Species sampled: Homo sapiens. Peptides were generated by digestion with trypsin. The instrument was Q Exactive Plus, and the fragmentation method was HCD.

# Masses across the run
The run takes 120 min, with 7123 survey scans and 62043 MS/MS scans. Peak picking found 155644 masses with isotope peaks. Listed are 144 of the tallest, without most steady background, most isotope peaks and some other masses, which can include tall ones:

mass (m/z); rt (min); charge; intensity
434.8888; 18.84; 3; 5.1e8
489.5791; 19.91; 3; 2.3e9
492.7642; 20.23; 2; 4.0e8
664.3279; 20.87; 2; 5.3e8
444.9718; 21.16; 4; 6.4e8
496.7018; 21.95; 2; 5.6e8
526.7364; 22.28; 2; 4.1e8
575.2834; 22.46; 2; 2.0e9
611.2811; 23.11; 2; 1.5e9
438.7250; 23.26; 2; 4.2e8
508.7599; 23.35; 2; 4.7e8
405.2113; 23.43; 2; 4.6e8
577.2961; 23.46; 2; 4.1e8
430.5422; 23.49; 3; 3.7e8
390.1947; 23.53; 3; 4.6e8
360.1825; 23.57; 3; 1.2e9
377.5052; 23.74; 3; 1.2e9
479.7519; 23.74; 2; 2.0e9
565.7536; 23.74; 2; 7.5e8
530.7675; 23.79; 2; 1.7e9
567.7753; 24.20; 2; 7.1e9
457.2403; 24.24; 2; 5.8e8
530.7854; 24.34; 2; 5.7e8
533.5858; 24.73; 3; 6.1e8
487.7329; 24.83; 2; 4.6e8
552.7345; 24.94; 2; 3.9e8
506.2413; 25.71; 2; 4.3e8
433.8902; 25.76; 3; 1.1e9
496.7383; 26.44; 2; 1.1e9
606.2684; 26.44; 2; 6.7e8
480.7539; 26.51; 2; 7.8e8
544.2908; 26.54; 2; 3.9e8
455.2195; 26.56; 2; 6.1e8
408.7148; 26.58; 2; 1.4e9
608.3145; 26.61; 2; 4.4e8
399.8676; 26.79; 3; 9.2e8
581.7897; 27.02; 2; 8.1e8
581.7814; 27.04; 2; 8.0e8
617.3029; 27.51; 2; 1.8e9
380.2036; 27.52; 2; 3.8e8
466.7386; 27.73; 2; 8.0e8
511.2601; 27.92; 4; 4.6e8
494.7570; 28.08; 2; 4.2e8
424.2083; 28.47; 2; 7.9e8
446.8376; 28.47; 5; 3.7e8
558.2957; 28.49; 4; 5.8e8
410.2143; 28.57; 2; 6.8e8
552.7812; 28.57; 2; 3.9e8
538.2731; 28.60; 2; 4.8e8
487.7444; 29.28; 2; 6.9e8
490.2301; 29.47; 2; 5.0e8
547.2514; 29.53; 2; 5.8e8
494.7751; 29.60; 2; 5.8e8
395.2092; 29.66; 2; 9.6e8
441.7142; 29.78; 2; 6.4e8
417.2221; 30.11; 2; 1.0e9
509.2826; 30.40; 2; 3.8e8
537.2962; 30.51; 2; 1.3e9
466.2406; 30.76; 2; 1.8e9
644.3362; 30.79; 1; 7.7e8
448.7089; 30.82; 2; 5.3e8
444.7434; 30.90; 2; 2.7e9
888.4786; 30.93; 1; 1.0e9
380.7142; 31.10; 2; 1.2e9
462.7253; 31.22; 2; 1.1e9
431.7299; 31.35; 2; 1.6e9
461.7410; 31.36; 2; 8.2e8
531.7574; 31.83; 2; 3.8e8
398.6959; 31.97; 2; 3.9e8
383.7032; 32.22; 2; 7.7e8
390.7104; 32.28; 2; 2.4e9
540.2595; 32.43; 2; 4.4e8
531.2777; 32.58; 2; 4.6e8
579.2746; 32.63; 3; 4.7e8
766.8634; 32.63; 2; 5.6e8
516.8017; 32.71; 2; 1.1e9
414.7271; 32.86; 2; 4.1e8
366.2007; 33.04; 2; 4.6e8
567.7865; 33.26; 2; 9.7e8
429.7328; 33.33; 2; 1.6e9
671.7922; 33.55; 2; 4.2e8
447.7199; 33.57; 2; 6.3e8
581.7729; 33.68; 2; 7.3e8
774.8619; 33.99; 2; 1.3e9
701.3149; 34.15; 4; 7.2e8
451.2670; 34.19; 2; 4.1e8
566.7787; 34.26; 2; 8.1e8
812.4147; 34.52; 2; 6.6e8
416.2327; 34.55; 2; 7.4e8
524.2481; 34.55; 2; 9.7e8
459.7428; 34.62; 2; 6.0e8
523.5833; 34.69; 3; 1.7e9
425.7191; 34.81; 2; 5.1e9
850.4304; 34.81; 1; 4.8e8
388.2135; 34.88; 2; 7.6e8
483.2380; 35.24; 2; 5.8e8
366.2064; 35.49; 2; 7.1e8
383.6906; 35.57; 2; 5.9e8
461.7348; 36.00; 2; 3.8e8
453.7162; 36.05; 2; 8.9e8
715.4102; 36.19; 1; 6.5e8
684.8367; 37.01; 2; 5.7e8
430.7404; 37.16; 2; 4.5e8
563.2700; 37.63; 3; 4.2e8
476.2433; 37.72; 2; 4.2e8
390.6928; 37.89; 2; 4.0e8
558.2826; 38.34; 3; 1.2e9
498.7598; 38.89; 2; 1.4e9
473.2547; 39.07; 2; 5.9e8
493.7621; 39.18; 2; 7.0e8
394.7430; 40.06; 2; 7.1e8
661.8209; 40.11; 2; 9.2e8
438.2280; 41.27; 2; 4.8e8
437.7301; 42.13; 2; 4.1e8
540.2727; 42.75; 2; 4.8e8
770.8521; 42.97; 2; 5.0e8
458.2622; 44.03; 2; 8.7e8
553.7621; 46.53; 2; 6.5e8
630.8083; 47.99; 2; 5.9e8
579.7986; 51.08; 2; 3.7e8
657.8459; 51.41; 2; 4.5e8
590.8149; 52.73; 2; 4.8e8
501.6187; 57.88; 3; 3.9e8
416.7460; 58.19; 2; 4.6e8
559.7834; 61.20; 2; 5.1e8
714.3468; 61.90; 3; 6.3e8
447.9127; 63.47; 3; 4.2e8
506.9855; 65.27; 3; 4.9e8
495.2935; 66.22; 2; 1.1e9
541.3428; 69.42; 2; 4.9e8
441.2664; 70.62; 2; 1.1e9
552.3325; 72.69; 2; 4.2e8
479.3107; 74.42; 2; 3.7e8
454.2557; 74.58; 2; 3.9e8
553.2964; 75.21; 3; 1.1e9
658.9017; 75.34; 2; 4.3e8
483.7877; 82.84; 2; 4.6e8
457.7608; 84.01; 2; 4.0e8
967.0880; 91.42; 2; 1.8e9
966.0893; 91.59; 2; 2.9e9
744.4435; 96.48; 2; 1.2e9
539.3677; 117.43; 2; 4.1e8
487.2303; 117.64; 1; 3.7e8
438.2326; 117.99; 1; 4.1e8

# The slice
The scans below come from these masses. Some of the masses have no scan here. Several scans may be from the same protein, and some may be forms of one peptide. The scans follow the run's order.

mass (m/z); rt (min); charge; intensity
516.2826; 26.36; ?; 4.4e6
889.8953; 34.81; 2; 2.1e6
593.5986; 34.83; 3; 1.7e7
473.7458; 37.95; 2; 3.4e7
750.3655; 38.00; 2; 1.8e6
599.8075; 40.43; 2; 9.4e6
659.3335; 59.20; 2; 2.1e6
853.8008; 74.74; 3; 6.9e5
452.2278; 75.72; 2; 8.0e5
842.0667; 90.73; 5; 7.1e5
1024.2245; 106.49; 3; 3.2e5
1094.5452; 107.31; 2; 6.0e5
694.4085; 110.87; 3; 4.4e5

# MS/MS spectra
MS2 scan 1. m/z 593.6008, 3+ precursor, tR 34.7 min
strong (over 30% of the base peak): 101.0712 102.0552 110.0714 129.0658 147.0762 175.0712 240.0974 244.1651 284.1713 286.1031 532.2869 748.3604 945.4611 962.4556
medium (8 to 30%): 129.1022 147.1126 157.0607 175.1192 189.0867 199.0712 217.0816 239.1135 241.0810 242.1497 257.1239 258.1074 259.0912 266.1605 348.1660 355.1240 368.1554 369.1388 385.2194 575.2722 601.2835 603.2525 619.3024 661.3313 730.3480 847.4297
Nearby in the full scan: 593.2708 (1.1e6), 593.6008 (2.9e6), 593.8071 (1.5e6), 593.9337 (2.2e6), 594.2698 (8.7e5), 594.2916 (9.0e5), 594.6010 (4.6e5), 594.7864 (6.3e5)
Assigned peaks:
101.0712,imm. Q
102.0552,imm. E
110.0714,imm. H
129.1022,y1-H2O
147.0762,a2
147.1126,y1
157.0607,b2-H2O
175.0712,b2
189.0867,int. SE-CO
199.0712,int. SE-H2O
217.0816,int. SE
239.1135,int. TH
240.0974,int. EQ-H2O
241.0810,int. EE-H2O
257.1239,int. QQ
258.1074,int. EQ
259.0912,int. EE
266.1605,y2-H2O
284.1713,y2
286.1031,b3-H2O
385.2194,y3
532.2869,y4
661.3313,y5
730.3480,y6-H2O
748.3604,y6
847.4297,y7
962.4556,y8
Proposed peptide: SSEEQQQDVSEFTHK
Confidence in the match: 99%
Not ruled out: none in contention

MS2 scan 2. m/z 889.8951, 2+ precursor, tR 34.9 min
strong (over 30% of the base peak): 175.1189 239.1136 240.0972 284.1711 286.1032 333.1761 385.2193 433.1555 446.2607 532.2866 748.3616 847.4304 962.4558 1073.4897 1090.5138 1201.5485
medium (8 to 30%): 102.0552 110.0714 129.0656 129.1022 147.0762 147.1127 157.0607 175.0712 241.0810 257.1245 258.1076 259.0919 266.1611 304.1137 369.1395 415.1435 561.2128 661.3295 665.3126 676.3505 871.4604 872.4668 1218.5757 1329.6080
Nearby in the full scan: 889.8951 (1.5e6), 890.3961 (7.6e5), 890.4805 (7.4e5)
Same neutral mass as scan 1, at another charge and at about the same time. Recurring here: that scan's y1, y2, y3, y4, y5, y6, y7 and y8.
Assigned peaks:
102.0552,imm. E
110.0714,imm. H
129.1022,y1-H2O
147.0762,a2
147.1127,y1
157.0607,b2-H2O
175.0712,b2
239.1136,int. TH
240.0972,int. EQ-H2O
241.0810,int. EE-H2O
257.1245,int. QQ
258.1076,int. EQ
259.0919,int. EE
266.1611,y2-H2O
284.1711,y2
286.1032,b3-H2O
304.1137,b3
385.2193,y3
415.1435,b4-H2O
433.1555,b4
532.2866,y4
561.2128,b5
661.3295,y5
665.3126,y11-NH3^2+
748.3616,y6
847.4304,y7
962.4558,y8
1073.4897,y9-NH3
1090.5138,y9
1201.5485,y10-NH3
1218.5757,y10
1329.6080,y11-NH3
Proposed peptide: SSEEQQQDVSEFTHK
Confidence in the match: 99%
Not ruled out: none in contention

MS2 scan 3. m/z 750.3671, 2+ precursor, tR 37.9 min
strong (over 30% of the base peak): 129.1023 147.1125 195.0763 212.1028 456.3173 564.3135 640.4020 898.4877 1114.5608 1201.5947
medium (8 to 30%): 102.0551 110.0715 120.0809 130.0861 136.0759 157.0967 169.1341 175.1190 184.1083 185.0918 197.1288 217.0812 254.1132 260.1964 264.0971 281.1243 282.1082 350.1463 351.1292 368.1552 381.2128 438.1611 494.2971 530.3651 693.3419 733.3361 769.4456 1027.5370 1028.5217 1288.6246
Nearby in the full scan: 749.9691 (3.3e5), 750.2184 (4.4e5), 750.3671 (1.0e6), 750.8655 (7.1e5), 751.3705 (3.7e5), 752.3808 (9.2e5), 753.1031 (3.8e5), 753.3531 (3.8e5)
Assigned peaks:
102.0551,imm. E
129.1023,y1-H2O
130.0861,y1-NH3
147.1125,y1
157.0967,int. PS-CO
169.1341,int. PV-CO
184.1083,a2
185.0918,int. PS
195.0763,b2-NH3
197.1288,int. PV
212.1028,b2
217.0812,int. SE
260.1964,y2
281.1243,b3-H2O
282.1082,b3-NH3
368.1552,b4-H2O
381.2128,int. PSPV
456.3173,y4
494.2971,int. PSPVL
640.4020,y6
693.3419,y13^2+
769.4456,y7
898.4877,y8
1027.5370,y9
1114.5608,y10
1201.5947,y11
1288.6246,y12
Proposed peptide: NPSSSEEEPSPVLK
Confidence in the match: 99%
Not ruled out: none in contention

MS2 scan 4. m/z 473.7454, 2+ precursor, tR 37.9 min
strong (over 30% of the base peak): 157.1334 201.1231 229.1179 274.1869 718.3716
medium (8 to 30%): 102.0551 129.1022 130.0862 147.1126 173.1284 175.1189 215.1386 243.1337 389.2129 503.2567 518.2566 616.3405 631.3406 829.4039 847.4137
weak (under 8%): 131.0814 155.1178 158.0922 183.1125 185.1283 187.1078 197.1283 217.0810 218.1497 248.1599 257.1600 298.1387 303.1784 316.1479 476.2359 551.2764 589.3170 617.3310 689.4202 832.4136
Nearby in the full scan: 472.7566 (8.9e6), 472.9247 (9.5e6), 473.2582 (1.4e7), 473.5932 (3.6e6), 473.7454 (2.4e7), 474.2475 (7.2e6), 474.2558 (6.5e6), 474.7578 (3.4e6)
Assigned peaks:
102.0551,imm. E
158.0922,y1-NH3
175.1189,y1
201.1231,a2
215.1386,int. IE-CO
217.0810,int. ES
229.1179,b2
243.1337,int. IE
257.1600,y2-NH3
274.1869,y2
298.1387,b3-H2O
316.1479,b3
389.2129,y3
518.2566,y4
631.3406,y5
718.3716,y6
829.4039,y7-H2O
847.4137,y7
Proposed peptide: VESIEDVR
Confidence in the match: 99%
Not ruled out: none in contention

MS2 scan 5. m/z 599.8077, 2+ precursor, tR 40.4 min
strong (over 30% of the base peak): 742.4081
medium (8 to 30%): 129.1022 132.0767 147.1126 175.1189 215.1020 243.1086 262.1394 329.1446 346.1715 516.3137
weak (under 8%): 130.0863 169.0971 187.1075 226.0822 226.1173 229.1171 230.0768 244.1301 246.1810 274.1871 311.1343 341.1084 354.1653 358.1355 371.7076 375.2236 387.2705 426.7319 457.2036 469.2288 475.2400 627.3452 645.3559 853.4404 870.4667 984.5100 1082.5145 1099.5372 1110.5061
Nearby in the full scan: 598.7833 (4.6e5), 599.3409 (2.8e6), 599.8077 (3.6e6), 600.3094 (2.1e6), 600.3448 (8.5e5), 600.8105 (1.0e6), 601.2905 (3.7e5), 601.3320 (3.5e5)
Assigned peaks:
175.1189,y1
187.1075,a2
215.1020,b2
226.1173,int. QP
230.0768,int. DN
243.1086,int. NQ
274.1871,y2
311.1343,b3-H2O
329.1446,b3
358.1355,int. DNQ
371.7076,y6^2+
387.2705,y3
426.7319,y7-H2O^2+
457.2036,b4
469.2288,int. PEEL
516.3137,y4
627.3452,y5-H2O
645.3559,y5
742.4081,y6
853.4404,y7-NH3
870.4667,y7
984.5100,y8
1082.5145,y9-NH3
1099.5372,y9
Proposed peptide: VDNQPEELVR
Confidence in the match: 99%
Not ruled out: none in contention

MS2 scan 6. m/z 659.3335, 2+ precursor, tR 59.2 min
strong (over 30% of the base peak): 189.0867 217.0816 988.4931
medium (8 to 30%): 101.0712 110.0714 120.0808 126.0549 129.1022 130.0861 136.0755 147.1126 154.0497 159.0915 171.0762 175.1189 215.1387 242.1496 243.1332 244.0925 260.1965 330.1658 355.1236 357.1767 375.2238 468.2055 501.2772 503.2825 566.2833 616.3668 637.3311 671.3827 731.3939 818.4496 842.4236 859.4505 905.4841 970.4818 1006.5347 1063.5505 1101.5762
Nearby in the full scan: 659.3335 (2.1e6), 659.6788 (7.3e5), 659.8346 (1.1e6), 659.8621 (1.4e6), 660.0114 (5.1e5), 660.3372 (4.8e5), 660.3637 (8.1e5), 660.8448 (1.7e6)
Assigned peaks:
101.0712,imm. Q
129.1022,y1-H2O
130.0861,y1-NH3
147.1126,y1
189.0867,a2
215.1387,int. EI-CO
217.0816,b2
242.1496,int. IQ
243.1332,int. EI
244.0925,int. QD
260.1965,y2
330.1658,b3
357.1767,int. QDI
375.2238,y3
503.2825,y4
616.3668,y5
731.3939,y6
842.4236,y7-NH3
859.4505,y7
970.4818,y8-H2O
988.4931,y8
1101.5762,y9
Proposed peptide: SEIEQDIQDLK
Confidence in the match: 99%
Not ruled out: none in contention

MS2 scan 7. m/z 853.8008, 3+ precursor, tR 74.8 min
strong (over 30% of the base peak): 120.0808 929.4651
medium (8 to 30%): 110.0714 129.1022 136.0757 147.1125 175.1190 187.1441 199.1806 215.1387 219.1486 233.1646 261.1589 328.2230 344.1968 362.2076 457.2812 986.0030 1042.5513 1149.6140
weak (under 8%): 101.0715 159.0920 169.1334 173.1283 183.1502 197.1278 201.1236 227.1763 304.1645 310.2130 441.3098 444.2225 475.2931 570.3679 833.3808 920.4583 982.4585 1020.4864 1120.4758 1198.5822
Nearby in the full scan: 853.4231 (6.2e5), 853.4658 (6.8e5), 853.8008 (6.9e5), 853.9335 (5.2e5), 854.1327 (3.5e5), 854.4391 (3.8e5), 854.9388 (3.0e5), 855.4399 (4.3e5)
Assigned peaks:
101.0715,imm. Q
120.0808,imm. F
175.1190,y1
187.1441,int. IT-CO
197.1278,int. IT-H2O
199.1806,int. LL-CO
215.1387,int. IT
227.1763,int. LL
233.1646,a2
261.1589,b2
310.2130,int. ITL-H2O
328.2230,int. ITL
344.1968,b3-H2O
362.2076,b3
441.3098,int. ITLL
457.2812,b4-H2O
475.2931,b4
570.3679,b5-H2O
920.4583,y19-H2O^2+
929.4651,y19^2+
986.0030,y20^2+
1020.4864,y10
1042.5513,y21^2+
1149.6140,y23^2+
Proposed peptide: FITLLLPGGAQTAVRPGSPSTSTMR with an M+1 precursor
Confidence in the match: 90%
Not ruled out: none in contention

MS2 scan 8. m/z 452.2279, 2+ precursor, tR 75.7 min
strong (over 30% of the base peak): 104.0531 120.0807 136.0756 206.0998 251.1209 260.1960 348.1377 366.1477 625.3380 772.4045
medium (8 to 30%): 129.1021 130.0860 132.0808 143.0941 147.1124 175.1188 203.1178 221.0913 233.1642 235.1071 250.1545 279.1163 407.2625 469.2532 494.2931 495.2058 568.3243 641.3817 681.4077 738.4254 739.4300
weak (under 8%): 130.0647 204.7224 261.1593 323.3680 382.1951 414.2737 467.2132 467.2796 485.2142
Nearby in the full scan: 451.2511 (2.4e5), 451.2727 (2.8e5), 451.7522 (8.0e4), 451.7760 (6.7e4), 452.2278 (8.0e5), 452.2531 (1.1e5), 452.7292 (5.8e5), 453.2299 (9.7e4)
Assigned peaks:
104.0531,imm. M
120.0807,imm. F
129.1021,y1-H2O
130.0860,y1-NH3
147.1124,y1
233.1642,int. FL-CO
235.1071,int. SF
251.1209,a2
260.1960,y2
261.1593,int. FL
279.1163,b2
348.1377,int. FMS-H2O
366.1477,int. FMS
407.2625,y3
494.2931,y4
625.3380,y5
772.4045,y6
Proposed peptide: MFMSFLK
Confidence in the match: 99%
Not ruled out: none in contention
Probably co-isolated: YGLVFFR, 2+, precursor 451.25. Ions: y1 175.1188, b2 221.0913, y3 469.2532, y4 568.3243, y5 681.4077, y6 738.4254

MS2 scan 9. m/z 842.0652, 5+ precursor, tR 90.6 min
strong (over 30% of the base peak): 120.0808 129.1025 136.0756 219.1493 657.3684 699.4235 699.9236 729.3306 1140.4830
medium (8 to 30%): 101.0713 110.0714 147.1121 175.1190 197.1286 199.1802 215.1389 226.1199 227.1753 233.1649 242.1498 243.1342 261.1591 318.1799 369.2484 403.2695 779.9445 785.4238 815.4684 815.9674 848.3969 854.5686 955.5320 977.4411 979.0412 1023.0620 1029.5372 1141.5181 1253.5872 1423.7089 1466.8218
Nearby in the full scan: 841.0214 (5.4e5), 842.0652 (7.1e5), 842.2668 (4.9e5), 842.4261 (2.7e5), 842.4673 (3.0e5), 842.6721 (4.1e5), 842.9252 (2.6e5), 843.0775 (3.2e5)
Assigned peaks:
101.0713,imm. Q
110.0714,imm. H
175.1190,y1
242.1498,int. AGL
657.3684,y6
779.9445,b14^2+
785.4238,y7
815.4684,b15^2+
815.9674,b15^2+ M+1
955.5320,y9
979.0412,b18^2+
Proposed peptide: LPHVVSHVHTPLLQAAQQIIELQEAAQINAGLQPTNLGR with an M+1 precursor
Confidence in the match: 50%
Not ruled out: LPHVVSHVHTPLLQAAQQIIELQEAAQIN[+0.9840]AGLQPTNLGR (prob. 5%)
Deamidation and a 13C precursor both add about 1 Da.

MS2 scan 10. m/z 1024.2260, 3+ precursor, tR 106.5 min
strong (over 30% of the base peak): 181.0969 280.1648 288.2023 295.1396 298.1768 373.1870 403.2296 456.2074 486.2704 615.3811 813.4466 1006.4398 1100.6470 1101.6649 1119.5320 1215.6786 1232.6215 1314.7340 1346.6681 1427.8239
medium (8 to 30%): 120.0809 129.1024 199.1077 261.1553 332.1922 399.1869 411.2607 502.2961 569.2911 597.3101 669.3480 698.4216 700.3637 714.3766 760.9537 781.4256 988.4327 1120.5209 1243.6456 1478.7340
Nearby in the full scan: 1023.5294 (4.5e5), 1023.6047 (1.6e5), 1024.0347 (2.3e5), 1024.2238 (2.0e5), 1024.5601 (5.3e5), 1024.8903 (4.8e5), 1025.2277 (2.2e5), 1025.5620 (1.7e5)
Assigned peaks:
120.0809,imm. F
129.1024,y1-H2O
181.0969,int. PT-H2O
199.1077,int. PT
261.1553,y2
280.1648,int. PTV-H2O
298.1768,int. PTV
332.1922,y3
373.1870,int. PFQ
403.2296,y4
411.2607,int. PTVI
486.2704,int. PFQI
502.2961,y5
615.3811,y6
698.4216,int. PFQILV
988.4327,b10-H2O
1006.4398,b10
1100.6470,y10
1119.5320,b11
1215.6786,y11
1232.6215,b12
1314.7340,y12
1346.6681,b13
1427.8239,y13
Proposed peptide: KAM[+15.9949]EGTIDGSLINPTVIVDPFQILVAANK
Confidence in the match: 90%
Not ruled out: none in contention

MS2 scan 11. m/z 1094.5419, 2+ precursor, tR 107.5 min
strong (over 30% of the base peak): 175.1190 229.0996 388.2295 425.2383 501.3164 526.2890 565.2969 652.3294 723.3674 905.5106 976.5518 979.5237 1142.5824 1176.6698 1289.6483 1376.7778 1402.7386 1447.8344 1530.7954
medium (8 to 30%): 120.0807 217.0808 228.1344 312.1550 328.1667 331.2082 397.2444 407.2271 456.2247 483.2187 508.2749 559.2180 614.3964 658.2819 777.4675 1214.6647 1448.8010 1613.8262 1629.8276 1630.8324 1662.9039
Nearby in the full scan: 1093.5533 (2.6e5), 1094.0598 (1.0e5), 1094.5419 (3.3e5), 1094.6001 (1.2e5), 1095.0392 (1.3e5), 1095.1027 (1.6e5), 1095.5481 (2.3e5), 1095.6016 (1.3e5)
Assigned peaks:
120.0807,imm. F
175.1190,y1
217.0808,b2
328.1667,int. PMV
331.2082,y3
456.2247,int. PMVQ
559.2180,b5
658.2819,b6
979.5237,y9
1142.5824,y10
1289.6483,y11
1402.7386,y12
1530.7954,y13
Proposed peptide: SENPMVQLFYGTFLTEGVR
Confidence in the match: 99%
Not ruled out: none in contention

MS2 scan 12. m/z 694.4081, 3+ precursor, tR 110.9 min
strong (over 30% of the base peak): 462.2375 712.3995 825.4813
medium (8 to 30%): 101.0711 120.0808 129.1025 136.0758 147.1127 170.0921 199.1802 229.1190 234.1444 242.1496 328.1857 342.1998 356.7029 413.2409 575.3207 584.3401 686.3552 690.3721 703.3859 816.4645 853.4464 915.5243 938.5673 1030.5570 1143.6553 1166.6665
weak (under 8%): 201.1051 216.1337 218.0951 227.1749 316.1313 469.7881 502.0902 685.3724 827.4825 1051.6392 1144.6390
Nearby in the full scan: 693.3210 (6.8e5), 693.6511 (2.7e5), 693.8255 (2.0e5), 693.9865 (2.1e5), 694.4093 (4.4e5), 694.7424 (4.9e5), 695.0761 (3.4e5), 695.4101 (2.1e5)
Assigned peaks:
101.0711,imm. Q
129.1025,y1-H2O
147.1127,y1
199.1802,int. II-CO
216.1337,y2-H2O
227.1749,int. II
229.1190,int. ID
234.1444,y2
242.1496,int. QI
316.1313,int. PMS
328.1857,int. IDV
342.1998,int. IID
356.7029,b7^2+
413.2409,b8^2+
462.2375,y4
469.7881,b9^2+
575.3207,y5
584.3401,b6
685.3724,y6-H2O
686.3552,y6-NH3
703.3859,y6
712.3995,b7
816.4645,y7
825.4813,b8
915.5243,y8
938.5673,b9
1030.5570,y9
1051.6392,b10
1143.6553,y10
1166.6665,b11
Proposed peptide: KALEAAQIIIDVLQLPMSK
Confidence in the match: 99%
Not ruled out: none in contention

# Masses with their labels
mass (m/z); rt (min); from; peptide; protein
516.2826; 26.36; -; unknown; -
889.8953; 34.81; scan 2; SSEEQQQDVSEFTHK; USP28
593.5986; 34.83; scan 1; SSEEQQQDVSEFTHK; USP28
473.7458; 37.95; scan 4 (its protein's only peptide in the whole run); VESIEDVR; CD302 (or a close relative) (rests on one peptide)
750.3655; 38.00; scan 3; NPSSSEEEPSPVLK; SYTL2 (or a close relative)
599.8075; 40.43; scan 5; VDNQPEELVR; SYTL2 (or a close relative)
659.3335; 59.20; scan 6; SEIEQDIQDLK; USP28
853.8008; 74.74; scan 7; FITLLLPGGAQTAVRPGSPSTSTMR with an M+1 precursor; TRRAP
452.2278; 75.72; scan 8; MFMSFLK; TRRAP
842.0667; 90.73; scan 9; LPHVVSHVHTPLLQAAQQIIELQEAAQINAGLQPTNLGR with an M+1 precursor (only a guess); TRRAP, if the peptide is right
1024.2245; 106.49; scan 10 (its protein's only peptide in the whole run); KAM[+15.9949]EGTIDGSLINPTVIVDPFQILVAANK; TPRKB (rests on one peptide)
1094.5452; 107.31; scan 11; SENPMVQLFYGTFLTEGVR; USP28
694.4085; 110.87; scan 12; KALEAAQIIIDVLQLPMSK; PUDP

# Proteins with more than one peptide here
- Scans 1, 2, 6 and 11: 3 peptides of Ubiquitin carboxyl-terminal hydrolase 28 (USP28, Q96RU2). These scans cover residues 248-262, 284-302 and 550-560 of its 1077 residues.
- Scans 3 and 5: 2 peptides of Isoform 5 of Synaptotagmin-like protein 2 (SYTL2, Q9HCH5-7). These scans cover residues 806-819 and 847-856 of its 1256 residues. Each could also come from a close relative.
- Scans 7 and 8: 2 peptides of Transformation/transcription domain-associated protein (TRRAP, Q9Y4A5). These scans cover residues 1587-1593 and 1611-1635 of its 3859 residues. Scan 9 may belong here too.